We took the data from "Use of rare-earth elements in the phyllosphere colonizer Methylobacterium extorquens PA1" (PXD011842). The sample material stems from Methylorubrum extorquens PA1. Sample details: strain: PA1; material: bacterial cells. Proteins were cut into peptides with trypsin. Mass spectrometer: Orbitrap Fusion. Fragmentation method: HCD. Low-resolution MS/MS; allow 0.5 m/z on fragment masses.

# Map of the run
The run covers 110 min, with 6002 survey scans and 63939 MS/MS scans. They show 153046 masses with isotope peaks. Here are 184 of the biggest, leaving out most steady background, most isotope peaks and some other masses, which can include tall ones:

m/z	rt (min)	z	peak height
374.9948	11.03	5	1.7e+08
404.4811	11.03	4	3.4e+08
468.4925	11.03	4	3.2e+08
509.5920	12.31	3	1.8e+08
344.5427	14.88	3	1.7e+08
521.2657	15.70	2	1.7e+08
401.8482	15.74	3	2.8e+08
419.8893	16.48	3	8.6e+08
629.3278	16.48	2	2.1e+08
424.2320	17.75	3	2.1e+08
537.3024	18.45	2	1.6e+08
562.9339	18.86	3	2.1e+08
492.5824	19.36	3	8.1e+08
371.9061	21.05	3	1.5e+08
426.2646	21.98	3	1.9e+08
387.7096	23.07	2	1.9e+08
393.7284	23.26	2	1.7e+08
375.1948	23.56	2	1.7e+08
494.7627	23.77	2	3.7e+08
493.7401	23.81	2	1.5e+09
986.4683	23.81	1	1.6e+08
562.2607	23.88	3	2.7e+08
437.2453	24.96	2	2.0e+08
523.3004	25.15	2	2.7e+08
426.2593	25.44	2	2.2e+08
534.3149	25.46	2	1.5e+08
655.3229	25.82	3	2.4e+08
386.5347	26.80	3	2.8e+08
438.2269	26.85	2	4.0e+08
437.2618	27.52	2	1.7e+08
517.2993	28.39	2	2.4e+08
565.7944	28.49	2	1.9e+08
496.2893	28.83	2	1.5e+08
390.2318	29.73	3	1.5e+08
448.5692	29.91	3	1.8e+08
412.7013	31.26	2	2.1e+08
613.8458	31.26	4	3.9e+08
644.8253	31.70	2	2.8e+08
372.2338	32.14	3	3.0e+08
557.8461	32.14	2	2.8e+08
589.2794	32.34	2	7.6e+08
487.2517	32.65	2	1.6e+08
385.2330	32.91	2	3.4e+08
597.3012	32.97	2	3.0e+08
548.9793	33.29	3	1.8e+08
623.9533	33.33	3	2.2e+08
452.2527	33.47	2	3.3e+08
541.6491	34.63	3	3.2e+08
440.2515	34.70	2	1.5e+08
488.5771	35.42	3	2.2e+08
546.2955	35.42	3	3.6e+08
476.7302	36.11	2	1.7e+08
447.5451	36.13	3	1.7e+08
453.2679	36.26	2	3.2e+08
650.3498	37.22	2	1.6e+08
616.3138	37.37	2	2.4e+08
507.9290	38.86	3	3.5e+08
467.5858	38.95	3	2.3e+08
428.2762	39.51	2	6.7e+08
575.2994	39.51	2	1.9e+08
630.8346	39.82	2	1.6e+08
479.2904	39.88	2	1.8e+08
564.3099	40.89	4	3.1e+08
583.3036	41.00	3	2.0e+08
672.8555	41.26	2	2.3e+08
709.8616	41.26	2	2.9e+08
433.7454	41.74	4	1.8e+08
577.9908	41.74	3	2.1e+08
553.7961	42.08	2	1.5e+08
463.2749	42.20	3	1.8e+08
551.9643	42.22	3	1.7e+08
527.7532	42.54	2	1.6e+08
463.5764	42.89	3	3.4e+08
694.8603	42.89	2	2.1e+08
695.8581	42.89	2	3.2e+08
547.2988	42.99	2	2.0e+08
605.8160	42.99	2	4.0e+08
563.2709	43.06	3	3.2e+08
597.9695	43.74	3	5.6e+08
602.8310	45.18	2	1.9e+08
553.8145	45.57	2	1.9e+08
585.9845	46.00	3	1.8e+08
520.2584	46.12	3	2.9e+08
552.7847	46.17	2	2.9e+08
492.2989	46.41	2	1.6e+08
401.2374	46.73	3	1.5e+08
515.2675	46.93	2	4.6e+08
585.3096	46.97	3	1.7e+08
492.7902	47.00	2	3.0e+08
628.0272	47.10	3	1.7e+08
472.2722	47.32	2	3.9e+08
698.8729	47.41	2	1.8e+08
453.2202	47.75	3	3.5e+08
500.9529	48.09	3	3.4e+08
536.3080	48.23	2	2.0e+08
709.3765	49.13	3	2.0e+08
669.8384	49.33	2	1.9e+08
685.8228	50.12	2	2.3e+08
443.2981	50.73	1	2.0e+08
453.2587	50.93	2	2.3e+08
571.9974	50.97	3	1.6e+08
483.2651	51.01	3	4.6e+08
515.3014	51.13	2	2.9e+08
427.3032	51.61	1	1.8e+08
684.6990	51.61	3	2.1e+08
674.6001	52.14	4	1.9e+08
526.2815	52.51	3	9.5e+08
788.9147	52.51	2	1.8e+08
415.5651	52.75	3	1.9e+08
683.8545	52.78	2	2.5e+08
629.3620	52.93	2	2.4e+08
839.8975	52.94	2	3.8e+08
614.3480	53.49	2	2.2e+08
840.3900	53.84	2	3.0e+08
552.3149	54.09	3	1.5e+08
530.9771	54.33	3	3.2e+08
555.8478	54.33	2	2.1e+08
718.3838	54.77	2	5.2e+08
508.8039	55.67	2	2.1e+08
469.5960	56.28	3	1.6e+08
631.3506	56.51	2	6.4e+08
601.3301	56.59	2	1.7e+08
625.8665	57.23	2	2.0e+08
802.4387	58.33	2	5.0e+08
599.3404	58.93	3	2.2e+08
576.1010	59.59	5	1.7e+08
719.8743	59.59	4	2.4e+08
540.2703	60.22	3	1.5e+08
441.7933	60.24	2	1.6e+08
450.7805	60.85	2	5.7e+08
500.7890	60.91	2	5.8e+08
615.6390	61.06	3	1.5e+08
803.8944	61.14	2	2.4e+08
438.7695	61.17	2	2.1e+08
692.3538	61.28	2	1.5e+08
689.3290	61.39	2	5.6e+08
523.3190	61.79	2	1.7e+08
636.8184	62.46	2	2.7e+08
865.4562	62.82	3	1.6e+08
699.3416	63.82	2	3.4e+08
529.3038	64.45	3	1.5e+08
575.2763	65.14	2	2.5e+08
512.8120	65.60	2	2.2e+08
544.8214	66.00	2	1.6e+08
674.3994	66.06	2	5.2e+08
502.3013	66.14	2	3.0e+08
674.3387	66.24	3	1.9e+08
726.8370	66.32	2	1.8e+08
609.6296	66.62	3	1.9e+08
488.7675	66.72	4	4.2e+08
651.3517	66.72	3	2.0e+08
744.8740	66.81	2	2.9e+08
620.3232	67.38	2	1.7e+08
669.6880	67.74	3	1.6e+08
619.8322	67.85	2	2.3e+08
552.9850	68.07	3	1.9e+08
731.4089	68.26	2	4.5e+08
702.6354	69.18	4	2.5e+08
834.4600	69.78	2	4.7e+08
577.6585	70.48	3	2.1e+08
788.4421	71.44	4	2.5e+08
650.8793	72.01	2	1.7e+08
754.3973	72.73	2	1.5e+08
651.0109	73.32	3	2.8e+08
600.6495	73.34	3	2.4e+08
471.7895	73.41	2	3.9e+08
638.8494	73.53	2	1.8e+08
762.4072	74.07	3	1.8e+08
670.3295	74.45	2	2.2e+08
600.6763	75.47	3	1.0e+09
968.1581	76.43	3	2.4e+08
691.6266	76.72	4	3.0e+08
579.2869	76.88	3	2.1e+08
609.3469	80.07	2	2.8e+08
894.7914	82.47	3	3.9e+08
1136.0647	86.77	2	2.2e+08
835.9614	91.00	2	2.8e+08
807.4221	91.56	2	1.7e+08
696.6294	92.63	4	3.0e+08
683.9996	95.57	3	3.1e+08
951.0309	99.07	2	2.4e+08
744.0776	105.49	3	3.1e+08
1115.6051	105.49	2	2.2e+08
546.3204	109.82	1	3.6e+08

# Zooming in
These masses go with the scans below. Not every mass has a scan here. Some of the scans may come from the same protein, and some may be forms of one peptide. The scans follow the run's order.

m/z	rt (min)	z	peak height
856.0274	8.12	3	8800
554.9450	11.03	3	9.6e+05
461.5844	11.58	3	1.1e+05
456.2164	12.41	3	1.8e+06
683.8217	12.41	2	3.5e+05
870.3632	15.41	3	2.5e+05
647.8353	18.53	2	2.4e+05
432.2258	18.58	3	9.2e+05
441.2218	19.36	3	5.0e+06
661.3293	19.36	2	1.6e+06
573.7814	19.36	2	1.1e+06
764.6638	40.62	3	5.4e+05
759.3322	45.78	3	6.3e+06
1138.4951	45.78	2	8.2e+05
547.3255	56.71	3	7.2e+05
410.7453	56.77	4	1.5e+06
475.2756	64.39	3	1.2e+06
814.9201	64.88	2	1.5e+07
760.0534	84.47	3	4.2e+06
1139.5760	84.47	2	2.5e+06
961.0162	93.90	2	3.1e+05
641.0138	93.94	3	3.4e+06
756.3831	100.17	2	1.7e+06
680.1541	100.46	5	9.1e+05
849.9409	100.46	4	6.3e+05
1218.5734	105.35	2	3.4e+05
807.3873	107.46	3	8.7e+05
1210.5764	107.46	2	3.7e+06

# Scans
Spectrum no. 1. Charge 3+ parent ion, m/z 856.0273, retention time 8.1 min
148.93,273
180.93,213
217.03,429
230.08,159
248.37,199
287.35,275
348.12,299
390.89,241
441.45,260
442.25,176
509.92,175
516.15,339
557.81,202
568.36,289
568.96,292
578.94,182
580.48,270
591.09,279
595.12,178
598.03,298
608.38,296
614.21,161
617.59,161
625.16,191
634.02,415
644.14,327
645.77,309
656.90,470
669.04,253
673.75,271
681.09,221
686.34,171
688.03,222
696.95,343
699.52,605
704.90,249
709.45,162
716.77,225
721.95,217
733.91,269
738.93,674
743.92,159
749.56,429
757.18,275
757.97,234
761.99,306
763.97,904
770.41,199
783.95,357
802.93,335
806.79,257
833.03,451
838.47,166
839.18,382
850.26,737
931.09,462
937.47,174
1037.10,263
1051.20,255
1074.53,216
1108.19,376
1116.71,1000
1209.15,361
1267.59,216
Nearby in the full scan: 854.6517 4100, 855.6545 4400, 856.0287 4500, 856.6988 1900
First choice: SETPDGDKTHEGSGQGHSAPDQTNN [60%]
Annotated peaks: 348.12 is y3; 591.09 is y5; 688.03 is y6; 656.90 is y13^2; 749.56 is y15^2; 217.03 is b2; 699.52 is b14^2; 763.97 is b15^2; 230.08 is y2-NH3; 1037.10 is b21-H2O^2; 931.09 is b19-H2O^2 or b9; 850.26 is precursor-H2O^3

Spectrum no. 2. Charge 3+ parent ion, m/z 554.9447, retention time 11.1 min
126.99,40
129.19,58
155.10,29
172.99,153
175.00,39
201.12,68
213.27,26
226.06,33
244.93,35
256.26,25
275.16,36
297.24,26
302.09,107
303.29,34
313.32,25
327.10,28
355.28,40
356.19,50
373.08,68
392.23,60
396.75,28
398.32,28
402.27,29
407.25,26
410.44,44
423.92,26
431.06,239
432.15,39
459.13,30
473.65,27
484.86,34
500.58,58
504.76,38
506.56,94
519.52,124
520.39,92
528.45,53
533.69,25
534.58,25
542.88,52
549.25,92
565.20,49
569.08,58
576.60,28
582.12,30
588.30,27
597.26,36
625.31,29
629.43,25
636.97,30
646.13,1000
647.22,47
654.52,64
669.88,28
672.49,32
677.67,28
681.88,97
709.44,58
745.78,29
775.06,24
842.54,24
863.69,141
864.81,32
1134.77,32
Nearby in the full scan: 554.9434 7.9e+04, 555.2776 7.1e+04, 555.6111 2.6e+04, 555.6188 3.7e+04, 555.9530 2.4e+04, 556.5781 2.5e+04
First choice: GDEAPGATTPASHRAPK [90%]
Annotated peaks: 863.69 is y8; 646.13 is y13^2; 431.06 is y13^3; 172.99 is b2; 302.09 is b3; 373.08 is b4; 506.56 is b16^3; 155.10 is b2-H2O; 519.52 is b12-H2O^2; 549.25 is precursor-H2O^3; 864.81 is y8+i

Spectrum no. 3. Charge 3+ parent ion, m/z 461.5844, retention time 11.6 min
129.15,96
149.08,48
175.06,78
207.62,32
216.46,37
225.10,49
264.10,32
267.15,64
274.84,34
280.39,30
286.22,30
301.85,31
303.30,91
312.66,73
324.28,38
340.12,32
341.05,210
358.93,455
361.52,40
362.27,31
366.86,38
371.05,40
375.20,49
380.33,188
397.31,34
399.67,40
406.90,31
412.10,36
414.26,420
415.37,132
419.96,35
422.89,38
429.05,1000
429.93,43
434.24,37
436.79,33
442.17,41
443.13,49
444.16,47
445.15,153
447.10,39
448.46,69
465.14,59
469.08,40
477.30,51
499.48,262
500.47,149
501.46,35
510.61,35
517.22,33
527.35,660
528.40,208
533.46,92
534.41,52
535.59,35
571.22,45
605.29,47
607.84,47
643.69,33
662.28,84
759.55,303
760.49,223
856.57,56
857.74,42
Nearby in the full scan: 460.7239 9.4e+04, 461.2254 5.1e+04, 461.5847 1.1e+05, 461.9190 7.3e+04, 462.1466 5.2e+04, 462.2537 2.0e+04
First choice: REQLPPETEKR [99%]
Annotated peaks: 175.06 is y1; 303.30 is y2; 533.46 is y4; 662.28 is y5; 759.55 is y6; 380.33 is y6^2; 856.57 is y7; 429.05 is y7^2; 414.26 is b3; 527.35 is b4; 129.15 is a1; 499.48 is a4; 415.37 is b3+i; 528.40 is b4+i

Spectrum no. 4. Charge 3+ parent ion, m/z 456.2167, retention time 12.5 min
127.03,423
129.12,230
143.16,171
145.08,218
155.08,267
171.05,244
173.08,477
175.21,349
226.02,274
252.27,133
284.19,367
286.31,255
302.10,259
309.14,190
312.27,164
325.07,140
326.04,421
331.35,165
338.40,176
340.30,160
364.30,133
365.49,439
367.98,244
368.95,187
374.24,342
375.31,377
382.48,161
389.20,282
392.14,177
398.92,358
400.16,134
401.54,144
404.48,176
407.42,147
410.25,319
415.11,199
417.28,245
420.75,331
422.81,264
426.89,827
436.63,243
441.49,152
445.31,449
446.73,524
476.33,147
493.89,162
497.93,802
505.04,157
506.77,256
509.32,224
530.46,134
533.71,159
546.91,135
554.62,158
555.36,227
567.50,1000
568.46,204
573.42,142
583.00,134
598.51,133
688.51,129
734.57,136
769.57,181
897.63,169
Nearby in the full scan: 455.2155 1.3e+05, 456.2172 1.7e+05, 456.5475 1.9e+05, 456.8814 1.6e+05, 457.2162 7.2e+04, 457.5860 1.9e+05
Compared with scan 2, the neutral mass is about 296.18 Da lighter. The peaks in common include that scan's b2 and b3. Moved by the same mass, divided by the ion's charge: scan 2's y8 to 567.50 (y5 here), y13^2 to 497.93 (y10^2 here).
First choice: GDEAPGATTPASHR [99%]
Annotated peaks: 175.21 is y1; 312.27 is y2; 567.50 is y5; 769.57 is y7; 420.75 is y8^2; 497.93 is y10^2; 173.08 is b2; 302.10 is b3; 155.08 is b2-H2O; 509.32 is b6-H2O; 145.08 is a2; 284.19 is y5^2 or b3-H2O; 398.92 is y12^3 or y3; 897.63 is y9 or b10; 568.46 is y5+i

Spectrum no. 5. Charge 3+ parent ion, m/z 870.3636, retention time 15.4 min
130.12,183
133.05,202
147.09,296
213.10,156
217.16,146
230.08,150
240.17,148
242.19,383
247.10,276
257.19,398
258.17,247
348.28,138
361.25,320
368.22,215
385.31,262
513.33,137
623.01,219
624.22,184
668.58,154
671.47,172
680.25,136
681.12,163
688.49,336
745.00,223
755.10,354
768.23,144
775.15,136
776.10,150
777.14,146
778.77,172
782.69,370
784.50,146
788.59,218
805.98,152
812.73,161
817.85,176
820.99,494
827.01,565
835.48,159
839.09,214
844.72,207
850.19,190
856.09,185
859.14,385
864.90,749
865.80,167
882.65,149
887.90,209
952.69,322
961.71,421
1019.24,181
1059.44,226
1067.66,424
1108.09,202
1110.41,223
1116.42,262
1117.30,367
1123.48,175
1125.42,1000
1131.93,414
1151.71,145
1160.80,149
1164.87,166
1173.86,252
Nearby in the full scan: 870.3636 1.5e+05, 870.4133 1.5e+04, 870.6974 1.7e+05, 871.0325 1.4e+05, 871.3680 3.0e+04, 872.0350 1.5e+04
First choice: (+43.01)-SETPDGDKTHEGSGQGHSAPDQTNN [30%]
Annotated peaks: 133.05 is y1; 247.10 is y2; 348.28 is y3; 688.49 is y6; 1019.24 is y20^2; 1125.42 is y22^2; 361.25 is b3; 882.65 is b17^2; 961.71 is b19^2; 1067.66 is b21^2; 1131.93 is b22^2; 755.10 is b22^3; 788.59 is b23^3; 242.19 is b2-H2O; 952.69 is b19-H2O^2

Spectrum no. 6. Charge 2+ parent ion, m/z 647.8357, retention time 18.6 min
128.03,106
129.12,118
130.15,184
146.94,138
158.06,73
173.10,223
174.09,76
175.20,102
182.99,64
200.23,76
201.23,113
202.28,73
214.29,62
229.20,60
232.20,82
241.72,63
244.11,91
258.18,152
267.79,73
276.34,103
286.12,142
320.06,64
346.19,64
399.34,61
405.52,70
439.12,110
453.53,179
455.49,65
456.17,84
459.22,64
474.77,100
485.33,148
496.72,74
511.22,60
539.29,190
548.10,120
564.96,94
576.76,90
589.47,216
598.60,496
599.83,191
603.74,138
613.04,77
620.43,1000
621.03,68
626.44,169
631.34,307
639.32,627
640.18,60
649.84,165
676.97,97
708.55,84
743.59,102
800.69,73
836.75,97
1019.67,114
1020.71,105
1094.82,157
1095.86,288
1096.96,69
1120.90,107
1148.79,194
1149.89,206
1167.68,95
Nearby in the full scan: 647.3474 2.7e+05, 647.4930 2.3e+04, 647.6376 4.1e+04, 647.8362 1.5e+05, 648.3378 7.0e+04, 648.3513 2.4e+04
First choice: VTEEQRIYEK [99%]
Annotated peaks: 276.34 is y2; 439.12 is y3; 708.55 is y5; 836.75 is y6; 1094.82 is y8; 548.10 is y8^2; 598.60 is y9^2; 201.23 is b2; 459.22 is b4; 743.59 is b6; 1019.67 is b8; 1148.79 is b9; 129.12 is y1-H2O; 130.15 is y1-NH3; 258.18 is y2-H2O; 173.10 is a2; 639.32 is precursor-H2O^2

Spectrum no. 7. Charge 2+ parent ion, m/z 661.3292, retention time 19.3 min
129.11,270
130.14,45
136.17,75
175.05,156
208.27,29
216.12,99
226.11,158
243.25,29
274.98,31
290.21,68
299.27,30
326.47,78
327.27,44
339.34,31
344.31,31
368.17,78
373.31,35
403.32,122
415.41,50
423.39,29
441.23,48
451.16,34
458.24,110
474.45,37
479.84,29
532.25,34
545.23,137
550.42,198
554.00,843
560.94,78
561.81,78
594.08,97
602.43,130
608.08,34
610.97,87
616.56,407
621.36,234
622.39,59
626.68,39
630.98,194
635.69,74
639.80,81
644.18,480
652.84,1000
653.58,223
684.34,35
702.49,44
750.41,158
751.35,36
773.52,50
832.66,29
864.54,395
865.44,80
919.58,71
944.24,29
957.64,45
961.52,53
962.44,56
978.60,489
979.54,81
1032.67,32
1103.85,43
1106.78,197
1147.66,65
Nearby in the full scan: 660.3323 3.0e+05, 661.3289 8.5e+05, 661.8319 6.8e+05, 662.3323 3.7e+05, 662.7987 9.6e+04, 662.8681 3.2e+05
First choice: TNKNNEAFIDR [99%]
Annotated peaks: 175.05 is y1; 290.21 is y2; 403.32 is y3; 550.42 is y4; 621.36 is y5; 750.41 is y6; 864.54 is y7; 978.60 is y8; 1106.78 is y9; 554.00 is y9^2; 610.97 is y10^2; 216.12 is b2; 344.31 is b3; 458.24 is b4; 919.58 is b8; 1032.67 is b9; 1147.66 is b10; 532.25 is y4-H2O; 961.52 is y8-NH3; 441.23 is b4-NH3; 684.34 is b6-NH3; 622.39 is y5+i; 751.35 is y6+i; 865.44 is y7+i; 979.54 is y8+i

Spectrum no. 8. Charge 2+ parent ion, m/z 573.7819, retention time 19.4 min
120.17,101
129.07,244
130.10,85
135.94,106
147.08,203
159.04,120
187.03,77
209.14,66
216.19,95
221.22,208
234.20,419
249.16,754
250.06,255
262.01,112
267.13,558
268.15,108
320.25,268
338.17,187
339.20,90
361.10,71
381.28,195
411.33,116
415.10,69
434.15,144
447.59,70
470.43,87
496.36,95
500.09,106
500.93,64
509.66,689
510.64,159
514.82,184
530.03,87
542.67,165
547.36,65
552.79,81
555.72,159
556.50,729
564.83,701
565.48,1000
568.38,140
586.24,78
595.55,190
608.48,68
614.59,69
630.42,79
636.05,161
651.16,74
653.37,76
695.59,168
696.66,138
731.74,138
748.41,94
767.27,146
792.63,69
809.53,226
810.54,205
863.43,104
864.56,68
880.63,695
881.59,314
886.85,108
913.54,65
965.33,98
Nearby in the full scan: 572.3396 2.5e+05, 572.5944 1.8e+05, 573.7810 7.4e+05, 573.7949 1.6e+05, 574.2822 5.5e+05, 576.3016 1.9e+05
First choice: EHANSNLFSK [99%]
Annotated peaks: 147.08 is y1; 234.20 is y2; 381.28 is y3; 608.48 is y5; 809.53 is y7; 880.63 is y8; 509.66 is y9^2; 267.13 is b2; 338.17 is b3; 653.37 is b6; 913.54 is b8; 129.07 is y1-H2O; 216.19 is y2-H2O; 249.16 is b2-H2O; 320.25 is b3-H2O; 434.15 is b4-H2O; 748.41 is b7-H2O; 564.83 is precursor-H2O^2; 120.17 is imm(F); 881.59 is y8+i

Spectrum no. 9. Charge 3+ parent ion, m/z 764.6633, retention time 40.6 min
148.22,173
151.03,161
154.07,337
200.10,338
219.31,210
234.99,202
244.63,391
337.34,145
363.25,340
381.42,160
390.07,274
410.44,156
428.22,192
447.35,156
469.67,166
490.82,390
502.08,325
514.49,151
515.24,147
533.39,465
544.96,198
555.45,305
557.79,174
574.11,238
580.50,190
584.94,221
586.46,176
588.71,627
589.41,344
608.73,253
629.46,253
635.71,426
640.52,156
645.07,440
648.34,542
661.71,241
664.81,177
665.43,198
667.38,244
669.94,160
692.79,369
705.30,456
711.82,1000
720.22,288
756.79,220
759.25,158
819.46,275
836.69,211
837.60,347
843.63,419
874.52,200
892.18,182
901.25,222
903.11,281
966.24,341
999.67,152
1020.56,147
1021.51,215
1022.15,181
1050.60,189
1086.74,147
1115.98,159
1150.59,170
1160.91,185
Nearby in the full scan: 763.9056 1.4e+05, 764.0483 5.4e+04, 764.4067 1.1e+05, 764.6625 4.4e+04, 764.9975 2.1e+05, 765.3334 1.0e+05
First choice: SM(+15.99)QEYKDTGGVDEGMDGISTR [85%]
Annotated peaks: 533.39 is y5; 648.34 is y6; 836.69 is y8; 901.25 is y17^2; 234.99 is b2; 1050.60 is b20-H2O^2; 363.25 is y3 or b3; 819.46 is y16^2 or y8-NH3

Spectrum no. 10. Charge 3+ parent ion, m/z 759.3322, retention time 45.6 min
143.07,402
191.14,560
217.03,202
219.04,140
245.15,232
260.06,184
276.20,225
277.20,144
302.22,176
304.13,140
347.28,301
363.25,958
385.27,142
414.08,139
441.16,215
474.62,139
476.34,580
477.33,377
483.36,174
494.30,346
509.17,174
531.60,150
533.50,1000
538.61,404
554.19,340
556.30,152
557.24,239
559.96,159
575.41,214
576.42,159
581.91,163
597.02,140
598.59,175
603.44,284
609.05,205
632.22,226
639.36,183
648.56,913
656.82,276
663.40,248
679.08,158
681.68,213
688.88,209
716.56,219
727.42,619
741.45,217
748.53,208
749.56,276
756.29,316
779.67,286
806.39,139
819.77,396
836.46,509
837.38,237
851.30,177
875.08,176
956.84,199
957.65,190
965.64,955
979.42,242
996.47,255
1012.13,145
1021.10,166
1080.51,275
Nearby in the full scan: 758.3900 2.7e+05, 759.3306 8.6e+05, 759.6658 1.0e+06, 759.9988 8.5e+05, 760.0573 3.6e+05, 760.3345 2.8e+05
Relative to scan 9, this peptide measures about 15.99 Da lighter. Recurring here: that scan's y5, y6 and y8. Moved by the same mass: that scan's b2 to 219.04.
First choice: SMQEYKDTGGVDEGMDGISTR [99%]
Annotated peaks: 276.20 is y2; 363.25 is y3; 533.50 is y5; 648.56 is y6; 779.67 is y7; 836.46 is y8; 1080.51 is y10; 819.77 is y16^2; 219.04 is b2; 347.28 is b3; 639.36 is b5; 191.14 is a2; 476.34 is y4 or b4; 483.36 is y9^2 or b8-H2O^2; 749.56 is b14^2 or b6-H2O; 965.64 is y9 or y18^2; 837.38 is y8+i

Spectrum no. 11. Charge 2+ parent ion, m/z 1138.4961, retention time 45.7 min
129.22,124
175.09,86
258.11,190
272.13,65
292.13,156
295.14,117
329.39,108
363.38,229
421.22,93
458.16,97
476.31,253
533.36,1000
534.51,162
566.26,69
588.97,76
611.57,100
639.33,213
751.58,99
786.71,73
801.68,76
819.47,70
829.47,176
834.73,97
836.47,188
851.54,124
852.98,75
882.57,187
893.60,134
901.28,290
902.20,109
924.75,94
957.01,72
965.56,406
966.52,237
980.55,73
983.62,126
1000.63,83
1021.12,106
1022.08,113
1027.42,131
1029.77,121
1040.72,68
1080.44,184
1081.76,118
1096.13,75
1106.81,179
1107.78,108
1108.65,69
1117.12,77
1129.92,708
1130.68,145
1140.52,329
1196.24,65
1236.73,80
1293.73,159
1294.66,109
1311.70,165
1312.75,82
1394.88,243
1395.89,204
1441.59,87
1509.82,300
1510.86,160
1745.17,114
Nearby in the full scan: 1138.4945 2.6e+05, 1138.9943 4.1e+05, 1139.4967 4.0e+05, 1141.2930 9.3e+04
The same neutral mass as scan 10, in a different charge state and at about the same time. Recurring here: that scan's b5, y3, y5, y8 and y10.
First choice: SMQEYKDTGGVDEGMDGISTR [99%]
Annotated peaks: 175.09 is y1; 363.38 is y3; 533.36 is y5; 836.47 is y8; 965.56 is y9; 1080.44 is y10; 1236.73 is y12; 1293.73 is y13; 1394.88 is y14; 1509.82 is y15; 1029.77 is y19^2; 639.33 is b5; 882.57 is b7; 983.62 is b8; 1040.72 is b9; 1311.70 is b12; 329.39 is b3-H2O; 458.16 is b4-H2O; 476.31 is b4 or y4; 901.28 is y17^2 or b17^2; 1129.92 is precursor-H2O^2; 534.51 is y5+i; 1312.75 is b12+i; 1395.89 is y14+i; 1510.86 is y15+i

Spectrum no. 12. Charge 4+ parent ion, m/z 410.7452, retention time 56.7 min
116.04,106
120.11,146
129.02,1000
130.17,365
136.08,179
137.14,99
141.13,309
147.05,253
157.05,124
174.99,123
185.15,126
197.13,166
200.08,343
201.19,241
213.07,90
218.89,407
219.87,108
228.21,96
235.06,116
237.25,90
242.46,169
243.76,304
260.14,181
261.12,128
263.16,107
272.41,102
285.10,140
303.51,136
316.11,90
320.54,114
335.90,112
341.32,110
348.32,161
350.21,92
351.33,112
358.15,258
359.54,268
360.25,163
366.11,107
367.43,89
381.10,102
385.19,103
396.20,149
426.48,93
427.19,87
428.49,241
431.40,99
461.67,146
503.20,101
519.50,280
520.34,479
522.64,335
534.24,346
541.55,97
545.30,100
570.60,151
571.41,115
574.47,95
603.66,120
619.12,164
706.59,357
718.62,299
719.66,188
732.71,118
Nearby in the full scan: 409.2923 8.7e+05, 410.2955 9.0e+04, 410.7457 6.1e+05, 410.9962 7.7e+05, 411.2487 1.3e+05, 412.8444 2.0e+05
First choice: LKALMEVHPVYVLK [99%]
Annotated peaks: 359.54 is y3; 522.64 is y4; 718.62 is y6; 426.48 is b4; 242.46 is b2 or y2-H2O; 136.08 is imm(Y)

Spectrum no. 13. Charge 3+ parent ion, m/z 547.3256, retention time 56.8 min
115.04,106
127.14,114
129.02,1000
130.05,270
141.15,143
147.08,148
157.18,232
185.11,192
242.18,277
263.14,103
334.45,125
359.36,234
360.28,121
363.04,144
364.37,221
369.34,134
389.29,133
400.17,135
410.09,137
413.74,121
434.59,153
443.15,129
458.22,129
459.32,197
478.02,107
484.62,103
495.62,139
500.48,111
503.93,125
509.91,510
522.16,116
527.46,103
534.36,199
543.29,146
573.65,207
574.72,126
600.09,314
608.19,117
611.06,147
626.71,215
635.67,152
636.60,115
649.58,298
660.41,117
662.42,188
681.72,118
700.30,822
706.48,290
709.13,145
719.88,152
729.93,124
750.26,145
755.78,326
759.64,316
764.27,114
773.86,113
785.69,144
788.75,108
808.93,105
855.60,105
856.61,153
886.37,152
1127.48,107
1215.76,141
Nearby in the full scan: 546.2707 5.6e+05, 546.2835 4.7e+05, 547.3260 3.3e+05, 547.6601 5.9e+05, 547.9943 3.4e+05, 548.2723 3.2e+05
First choice: LKALMEVHPVYVLK [99%]
Annotated peaks: 147.08 is y1; 359.36 is y3; 522.16 is y4; 855.60 is y7; 478.02 is y8^2; 608.19 is y10^2; 764.27 is y13^2; 509.91 is y13^3; 242.18 is b2; 157.18 is b3^2; 129.02 is y1-H2O; 700.30 is y12^2 or y6-H2O

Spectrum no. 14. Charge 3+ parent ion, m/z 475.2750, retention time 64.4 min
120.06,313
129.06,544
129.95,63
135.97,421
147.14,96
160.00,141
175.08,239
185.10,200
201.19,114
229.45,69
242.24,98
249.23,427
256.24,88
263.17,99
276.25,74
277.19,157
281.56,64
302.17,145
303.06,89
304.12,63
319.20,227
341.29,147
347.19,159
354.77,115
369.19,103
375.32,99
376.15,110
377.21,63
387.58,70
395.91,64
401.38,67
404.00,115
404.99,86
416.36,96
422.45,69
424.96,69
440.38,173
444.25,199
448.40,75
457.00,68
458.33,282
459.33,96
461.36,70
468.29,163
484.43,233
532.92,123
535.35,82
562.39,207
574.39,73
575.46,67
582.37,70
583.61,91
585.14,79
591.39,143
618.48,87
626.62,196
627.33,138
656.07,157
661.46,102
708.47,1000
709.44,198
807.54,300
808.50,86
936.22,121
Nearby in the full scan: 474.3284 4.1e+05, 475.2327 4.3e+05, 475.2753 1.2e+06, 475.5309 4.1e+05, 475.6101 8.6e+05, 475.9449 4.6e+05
First choice: IYVIKVPYC(+57.02)LR [95%]
Annotated peaks: 175.08 is y1; 448.40 is y3; 708.47 is y5; 354.77 is y5^2; 807.54 is y6; 468.29 is y7^2; 574.39 is y9^2; 656.07 is y10^2; 277.19 is b2; 376.15 is b3; 249.23 is a2; 461.36 is a4; 135.97 is imm(Y); 709.44 is y5+i; 808.50 is y6+i

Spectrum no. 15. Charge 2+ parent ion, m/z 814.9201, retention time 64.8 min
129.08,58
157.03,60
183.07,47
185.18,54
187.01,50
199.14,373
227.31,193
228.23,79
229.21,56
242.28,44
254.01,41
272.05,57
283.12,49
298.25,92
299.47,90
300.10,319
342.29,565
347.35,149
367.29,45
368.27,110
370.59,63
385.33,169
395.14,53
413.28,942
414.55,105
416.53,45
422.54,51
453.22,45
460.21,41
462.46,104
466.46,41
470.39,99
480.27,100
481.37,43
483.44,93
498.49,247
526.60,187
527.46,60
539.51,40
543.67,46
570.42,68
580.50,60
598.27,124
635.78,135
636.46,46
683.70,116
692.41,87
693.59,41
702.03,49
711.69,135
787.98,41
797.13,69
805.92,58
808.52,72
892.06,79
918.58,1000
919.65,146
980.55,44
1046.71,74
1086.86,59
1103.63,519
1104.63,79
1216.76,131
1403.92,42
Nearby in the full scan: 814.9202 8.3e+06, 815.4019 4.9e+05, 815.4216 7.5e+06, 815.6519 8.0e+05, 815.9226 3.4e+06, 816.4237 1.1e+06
First choice: ILDAIGQPEMVDTAR [99%]
Annotated peaks: 347.35 is y3; 462.46 is y4; 692.41 is y6; 918.58 is y8; 1046.71 is y9; 1103.63 is y10; 1216.76 is y11; 702.03 is y13^2; 227.31 is b2; 342.29 is b3; 413.28 is b4; 526.60 is b5; 711.69 is b7; 808.52 is b8; 199.14 is a2; 385.33 is a4; 498.49 is a5; 527.46 is b5+i; 1104.63 is y10+i

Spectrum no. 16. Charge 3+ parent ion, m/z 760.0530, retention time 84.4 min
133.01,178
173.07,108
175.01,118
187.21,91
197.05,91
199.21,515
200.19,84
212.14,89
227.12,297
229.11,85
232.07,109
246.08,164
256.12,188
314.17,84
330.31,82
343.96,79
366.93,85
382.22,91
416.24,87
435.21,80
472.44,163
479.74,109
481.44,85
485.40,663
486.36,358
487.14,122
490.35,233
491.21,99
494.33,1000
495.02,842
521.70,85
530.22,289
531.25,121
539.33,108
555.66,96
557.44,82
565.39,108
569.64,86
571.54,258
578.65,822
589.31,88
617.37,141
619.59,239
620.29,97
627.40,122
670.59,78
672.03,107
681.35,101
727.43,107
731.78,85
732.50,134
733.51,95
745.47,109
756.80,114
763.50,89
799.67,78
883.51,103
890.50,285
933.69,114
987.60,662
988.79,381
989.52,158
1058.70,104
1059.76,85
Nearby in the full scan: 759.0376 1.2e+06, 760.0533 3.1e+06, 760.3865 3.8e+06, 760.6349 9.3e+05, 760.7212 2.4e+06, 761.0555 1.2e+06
First choice: LISSSELSTAAC(+57.02)APGTLEMLAR [99%]
Annotated peaks: 175.01 is y1; 246.08 is y2; 490.35 is y4; 732.50 is y6; 366.93 is y6^2; 890.50 is y8; 987.60 is y9; 494.33 is y9^2; 1058.70 is y10; 731.78 is y14^2; 227.12 is b2; 314.17 is b3; 617.37 is b6; 989.52 is b10; 799.67 is b8-H2O; 199.21 is a2; 491.21 is y4+i; 988.79 is y9+i; 1059.76 is y10+i

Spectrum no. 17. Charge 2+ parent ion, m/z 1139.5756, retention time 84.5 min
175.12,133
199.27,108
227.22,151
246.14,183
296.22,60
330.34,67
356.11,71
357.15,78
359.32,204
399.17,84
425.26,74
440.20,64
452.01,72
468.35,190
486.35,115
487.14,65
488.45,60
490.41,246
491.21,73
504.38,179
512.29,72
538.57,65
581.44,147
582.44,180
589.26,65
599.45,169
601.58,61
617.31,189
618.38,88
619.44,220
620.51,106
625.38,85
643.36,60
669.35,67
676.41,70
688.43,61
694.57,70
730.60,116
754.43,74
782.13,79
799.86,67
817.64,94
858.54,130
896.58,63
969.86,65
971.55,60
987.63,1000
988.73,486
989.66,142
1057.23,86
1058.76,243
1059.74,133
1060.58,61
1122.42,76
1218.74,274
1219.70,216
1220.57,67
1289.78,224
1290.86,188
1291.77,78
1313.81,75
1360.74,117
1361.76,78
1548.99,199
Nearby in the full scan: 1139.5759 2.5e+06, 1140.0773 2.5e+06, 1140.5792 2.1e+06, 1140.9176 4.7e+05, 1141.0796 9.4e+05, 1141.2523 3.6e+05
Same neutral mass as scan 16, at another charge and at about the same time. Shared peaks include scan 16's b2, b6, b10, y1, y2, y4, y9 and y10.
First choice: LISSSELSTAAC(+57.02)APGTLEMLAR [99%]
Annotated peaks: 175.12 is y1; 246.14 is y2; 359.32 is y3; 490.41 is y4; 619.44 is y5; 987.63 is y9; 1058.76 is y10; 1218.74 is y11; 1289.78 is y12; 1360.74 is y13; 1548.99 is y15; 227.22 is b2; 488.45 is b5; 617.31 is b6; 730.60 is b7; 817.64 is b8; 989.66 is b10; 1291.77 is b13; 296.22 is b3-H2O; 599.45 is b6-H2O; 971.55 is b10-H2O; 199.27 is a2; 491.21 is y4+i; 618.38 is b6+i; 620.51 is y5+i; 988.73 is y9+i; 1059.74 is y10+i; 1219.70 is y11+i; 1290.86 is y12+i; 1361.76 is y13+i

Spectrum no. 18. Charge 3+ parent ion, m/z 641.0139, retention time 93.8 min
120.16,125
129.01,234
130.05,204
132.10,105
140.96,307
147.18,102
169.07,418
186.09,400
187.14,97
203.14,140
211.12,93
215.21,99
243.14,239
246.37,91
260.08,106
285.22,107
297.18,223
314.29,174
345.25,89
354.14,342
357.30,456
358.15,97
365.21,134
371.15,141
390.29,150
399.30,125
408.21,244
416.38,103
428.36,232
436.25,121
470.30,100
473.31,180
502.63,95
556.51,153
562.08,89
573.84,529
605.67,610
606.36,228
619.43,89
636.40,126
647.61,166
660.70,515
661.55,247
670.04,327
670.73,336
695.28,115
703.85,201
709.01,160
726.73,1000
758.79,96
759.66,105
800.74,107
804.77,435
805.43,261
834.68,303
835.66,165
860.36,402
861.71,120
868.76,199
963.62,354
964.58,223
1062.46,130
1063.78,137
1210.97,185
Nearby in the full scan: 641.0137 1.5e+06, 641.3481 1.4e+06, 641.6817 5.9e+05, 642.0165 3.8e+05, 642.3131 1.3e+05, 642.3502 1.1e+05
First choice: ANQGVLEFVEMFKAPIK [99%]
Annotated peaks: 147.18 is y1; 357.30 is y3; 428.36 is y4; 556.51 is y5; 834.68 is y7; 963.62 is y8; 605.67 is y10^2; 670.04 is y11^2; 726.73 is y12^2; 804.77 is y14^2; 868.76 is y15^2; 186.09 is b2; 314.29 is b3; 371.15 is b4; 470.30 is b5; 297.18 is b3-NH3; 120.16 is imm(F); 358.15 is y3+i; 835.66 is y7+i; 964.58 is y8+i

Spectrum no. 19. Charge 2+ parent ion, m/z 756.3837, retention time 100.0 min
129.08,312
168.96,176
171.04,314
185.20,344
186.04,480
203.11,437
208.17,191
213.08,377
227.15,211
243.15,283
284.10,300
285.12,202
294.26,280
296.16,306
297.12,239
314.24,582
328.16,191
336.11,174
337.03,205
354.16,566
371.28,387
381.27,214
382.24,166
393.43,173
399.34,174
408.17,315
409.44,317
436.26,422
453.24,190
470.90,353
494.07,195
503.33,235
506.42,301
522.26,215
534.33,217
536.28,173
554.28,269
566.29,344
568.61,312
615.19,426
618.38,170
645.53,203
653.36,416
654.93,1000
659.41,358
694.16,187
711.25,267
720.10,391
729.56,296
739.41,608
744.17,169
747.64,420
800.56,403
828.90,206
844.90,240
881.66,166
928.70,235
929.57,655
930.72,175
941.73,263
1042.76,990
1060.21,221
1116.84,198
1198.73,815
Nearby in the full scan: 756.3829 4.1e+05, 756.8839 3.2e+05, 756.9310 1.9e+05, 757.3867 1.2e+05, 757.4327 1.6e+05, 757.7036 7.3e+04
Compared with scan 18, the neutral mass is about 409.27 Da lighter. Shared peaks include that scan's b3 and b4. Shifted by that mass: that scan's y8 to 554.28 (y4 here).
First choice: ANQGVLEFVEMFK [99%]
Annotated peaks: 294.26 is y2; 554.28 is y4; 653.36 is y5; 800.56 is y6; 929.57 is y7; 1042.76 is y8; 1198.73 is y10; 314.24 is b3; 371.28 is b4; 536.28 is y4-H2O; 296.16 is b3-H2O; 354.16 is b4-NH3; 453.24 is b5-NH3; 747.64 is precursor-H2O^2; 930.72 is y7+i

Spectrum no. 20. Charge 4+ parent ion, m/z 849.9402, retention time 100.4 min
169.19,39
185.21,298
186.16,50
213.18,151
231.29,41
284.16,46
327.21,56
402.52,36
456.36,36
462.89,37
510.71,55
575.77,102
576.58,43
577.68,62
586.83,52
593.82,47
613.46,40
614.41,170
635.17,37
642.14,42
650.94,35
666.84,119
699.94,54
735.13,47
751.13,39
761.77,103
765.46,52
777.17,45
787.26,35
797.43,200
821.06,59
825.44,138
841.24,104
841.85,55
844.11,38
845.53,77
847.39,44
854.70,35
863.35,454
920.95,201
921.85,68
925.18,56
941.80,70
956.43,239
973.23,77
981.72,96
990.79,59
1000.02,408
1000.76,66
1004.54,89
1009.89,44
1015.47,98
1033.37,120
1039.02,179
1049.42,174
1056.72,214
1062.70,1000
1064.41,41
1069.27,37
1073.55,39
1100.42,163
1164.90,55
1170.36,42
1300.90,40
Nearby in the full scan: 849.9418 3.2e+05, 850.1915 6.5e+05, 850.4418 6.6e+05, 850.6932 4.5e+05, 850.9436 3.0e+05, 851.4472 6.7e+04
First choice: VLAATFNHDTTEVSADPVHLMYVLEQAIRR [90%]
Annotated peaks: 863.35 is y14^2; 920.95 is y15^2; 614.41 is y15^3; 956.43 is y16^2; 1000.02 is y17^2; 666.84 is y17^3; 1049.42 is y18^2; 213.18 is b2; 284.16 is b3; 456.36 is b5; 650.94 is b12^2; 185.21 is a2

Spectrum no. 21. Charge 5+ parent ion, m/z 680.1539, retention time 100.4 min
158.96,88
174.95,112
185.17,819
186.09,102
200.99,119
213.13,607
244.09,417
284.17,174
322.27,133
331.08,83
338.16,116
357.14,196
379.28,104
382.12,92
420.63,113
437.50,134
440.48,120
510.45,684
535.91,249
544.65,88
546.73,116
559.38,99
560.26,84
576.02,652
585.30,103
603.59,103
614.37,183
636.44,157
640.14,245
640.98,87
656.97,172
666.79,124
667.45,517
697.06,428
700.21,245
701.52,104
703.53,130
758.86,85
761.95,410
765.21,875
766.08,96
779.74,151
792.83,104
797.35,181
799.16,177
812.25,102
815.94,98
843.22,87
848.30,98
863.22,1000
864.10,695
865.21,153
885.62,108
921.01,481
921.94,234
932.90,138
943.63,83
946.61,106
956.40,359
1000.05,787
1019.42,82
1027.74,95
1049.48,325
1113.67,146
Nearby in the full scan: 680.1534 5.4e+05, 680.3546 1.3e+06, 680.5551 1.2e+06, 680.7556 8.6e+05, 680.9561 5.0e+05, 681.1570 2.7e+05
The same neutral mass as scan 20, in a different charge state and at about the same time. The peaks in common include scan 20's b2, b3, y14^2, y16^2, y17^3 and y18^2.
First choice: VLAATFNHDTTEVSADPVHLMYVLEQAIRR [99%]
Annotated peaks: 174.95 is y1; 331.08 is y2; 322.27 is y5^2; 640.14 is y10^2; 765.21 is y12^2; 863.22 is y14^2; 956.40 is y16^2; 666.79 is y17^3; 1049.48 is y18^2; 1113.67 is y19^2; 213.13 is b2; 284.17 is b3; 535.91 is b10^2; 779.74 is b15^2; 585.30 is b6-H2O; 185.17 is a2; 885.62 is y7 or b17^2

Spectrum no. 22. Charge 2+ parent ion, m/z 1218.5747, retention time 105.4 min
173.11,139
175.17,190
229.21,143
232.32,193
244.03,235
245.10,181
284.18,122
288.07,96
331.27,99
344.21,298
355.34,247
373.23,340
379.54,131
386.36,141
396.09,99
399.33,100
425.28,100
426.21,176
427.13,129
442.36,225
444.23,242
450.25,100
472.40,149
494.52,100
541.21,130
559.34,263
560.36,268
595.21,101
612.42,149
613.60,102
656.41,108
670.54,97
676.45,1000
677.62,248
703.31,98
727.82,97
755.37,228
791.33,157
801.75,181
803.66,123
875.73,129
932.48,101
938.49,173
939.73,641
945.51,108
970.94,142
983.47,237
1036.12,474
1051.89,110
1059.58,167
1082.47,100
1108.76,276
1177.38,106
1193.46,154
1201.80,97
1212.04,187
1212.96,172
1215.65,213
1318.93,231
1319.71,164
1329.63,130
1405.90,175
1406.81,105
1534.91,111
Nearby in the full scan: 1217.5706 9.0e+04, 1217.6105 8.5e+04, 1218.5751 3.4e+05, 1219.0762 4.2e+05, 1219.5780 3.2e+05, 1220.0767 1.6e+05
First choice: AGDEVSPVFESPLGLFDPEAM(+15.99)GR [99%]
Annotated peaks: 175.17 is y1; 232.32 is y2; 450.25 is y4; 676.45 is y6; 791.33 is y7; 938.49 is y8; 1108.76 is y10; 1318.93 is y12; 1405.90 is y13; 1534.91 is y14; 939.73 is y17^2; 244.03 is b3; 373.23 is b4; 472.40 is b5; 559.34 is b6; 656.41 is b7; 755.37 is b8; 1215.65 is b12; 355.34 is b4-H2O; 541.21 is b6-H2O; 444.23 is a5; 677.62 is y6+i; 1406.81 is y13+i

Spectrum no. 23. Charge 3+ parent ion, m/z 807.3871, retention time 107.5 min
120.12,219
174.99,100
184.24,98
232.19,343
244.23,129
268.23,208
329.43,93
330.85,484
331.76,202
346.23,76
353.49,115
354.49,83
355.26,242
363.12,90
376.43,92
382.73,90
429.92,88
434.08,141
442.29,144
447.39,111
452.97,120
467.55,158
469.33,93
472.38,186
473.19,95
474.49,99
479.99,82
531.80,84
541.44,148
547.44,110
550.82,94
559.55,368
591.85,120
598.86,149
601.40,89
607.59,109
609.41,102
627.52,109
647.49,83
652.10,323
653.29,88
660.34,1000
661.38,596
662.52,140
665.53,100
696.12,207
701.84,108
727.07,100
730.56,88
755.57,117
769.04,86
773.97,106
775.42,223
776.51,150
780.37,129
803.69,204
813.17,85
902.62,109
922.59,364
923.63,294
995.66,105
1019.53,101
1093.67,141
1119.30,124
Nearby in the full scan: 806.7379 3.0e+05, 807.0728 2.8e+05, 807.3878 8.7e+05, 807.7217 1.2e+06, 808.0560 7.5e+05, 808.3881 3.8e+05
Relative to scan 22, this peptide measures about 16.00 Da lighter. Shared peaks include that scan's b3, b5, b8 and y2. Moved by the same mass: that scan's y6 to 660.34, y7 to 775.42, y8 to 922.59.
First choice: AGDEVSPVFESPLGLFDPEAMGR [99%]
Annotated peaks: 232.19 is y2; 363.12 is y3; 660.34 is y6; 330.85 is y6^2; 775.42 is y7; 922.59 is y8; 652.10 is y12^2; 244.23 is b3; 472.38 is b5; 755.57 is b8; 902.62 is b9; 346.23 is y3-NH3; 355.26 is b4-H2O; 559.55 is b6 or b11^2; 120.12 is imm(F)

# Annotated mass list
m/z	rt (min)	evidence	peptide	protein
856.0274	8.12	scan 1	SETPDGDKTHEGSGQGHSAPDQTNN (uncertain)	cyoA, if the peptide is right
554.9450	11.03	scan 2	GDEAPGATTPASHRAPK	cyoA
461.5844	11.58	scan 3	REQLPPETEKR	PrkA family serine protein kinase (A0A1S1P685)
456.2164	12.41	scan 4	GDEAPGATTPASHR	cyoA
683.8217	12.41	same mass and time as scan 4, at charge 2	GDEAPGATTPASHR	cyoA
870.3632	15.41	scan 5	(+43.01)-SETPDGDKTHEGSGQGHSAPDQTNN (only a guess)	cyoA, if the peptide is right
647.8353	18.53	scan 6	VTEEQRIYEK	PrkA family serine protein kinase (A0A1S1P685)
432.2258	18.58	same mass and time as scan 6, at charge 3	VTEEQRIYEK	PrkA family serine protein kinase (A0A1S1P685)
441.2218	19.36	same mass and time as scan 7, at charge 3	TNKNNEAFIDR	PrkA family serine protein kinase (A0A1S1P685)
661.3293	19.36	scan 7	TNKNNEAFIDR	PrkA family serine protein kinase (A0A1S1P685)
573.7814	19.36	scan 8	EHANSNLFSK	PrkA family serine protein kinase (A0A1S1P685)
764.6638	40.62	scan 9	SM(+15.99)QEYKDTGGVDEGMDGISTR	PrkA family serine protein kinase (A0A1S1P685)
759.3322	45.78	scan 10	SMQEYKDTGGVDEGMDGISTR	PrkA family serine protein kinase (A0A1S1P685)
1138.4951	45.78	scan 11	SMQEYKDTGGVDEGMDGISTR	PrkA family serine protein kinase (A0A1S1P685)
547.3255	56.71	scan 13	LKALMEVHPVYVLK	PrkA family serine protein kinase (A0A1S1P685)
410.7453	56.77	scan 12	LKALMEVHPVYVLK	PrkA family serine protein kinase (A0A1S1P685)
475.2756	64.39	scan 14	IYVIKVPYC(+57.02)LR	PrkA family serine protein kinase (A0A1S1P685)
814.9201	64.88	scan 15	ILDAIGQPEMVDTAR	PrkA family serine protein kinase (A0A1S1P685)
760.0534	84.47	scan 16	LISSSELSTAAC(+57.02)APGTLEMLAR	PrkA family serine protein kinase (A0A1S1P685)
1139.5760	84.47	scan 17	LISSSELSTAAC(+57.02)APGTLEMLAR	PrkA family serine protein kinase (A0A1S1P685)
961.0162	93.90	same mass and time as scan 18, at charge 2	ANQGVLEFVEMFKAPIK	PrkA family serine protein kinase (A0A1S1P685)
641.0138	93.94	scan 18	ANQGVLEFVEMFKAPIK	PrkA family serine protein kinase (A0A1S1P685)
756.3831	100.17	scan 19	ANQGVLEFVEMFK	PrkA family serine protein kinase (A0A1S1P685)
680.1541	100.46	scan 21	VLAATFNHDTTEVSADPVHLMYVLEQAIRR	PrkA family serine protein kinase (A0A1S1P685)
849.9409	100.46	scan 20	VLAATFNHDTTEVSADPVHLMYVLEQAIRR	PrkA family serine protein kinase (A0A1S1P685)
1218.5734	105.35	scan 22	AGDEVSPVFESPLGLFDPEAM(+15.99)GR	PrkA family serine protein kinase (A0A1S1P685)
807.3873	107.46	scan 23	AGDEVSPVFESPLGLFDPEAMGR	PrkA family serine protein kinase (A0A1S1P685)
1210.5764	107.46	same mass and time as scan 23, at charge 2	AGDEVSPVFESPLGLFDPEAMGR	PrkA family serine protein kinase (A0A1S1P685)

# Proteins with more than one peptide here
- Scans 2 and 4: 2 peptides of Ubiquinol oxidase polypeptide II (cyoA, A0A2N9AK02, Methylorubrum extorquens). These scans cover residues 346-362 of its 387 residues. Scans 1 and 5 may belong here too.
- Scans 3, 6, 7, 8, 9, 10, 11, 12, 13, 14, 15, 16, 17, 18, 19, 20, 21, 22 and 23: 13 peptides of PrkA family serine protein kinase (BK022_07615, A0A1S1P685, Methylorubrum extorquens). These scans cover residues 48-62, 129-165, 260-276, 319-372, 381-390, 408-428 and 433-472 of its 650 residues.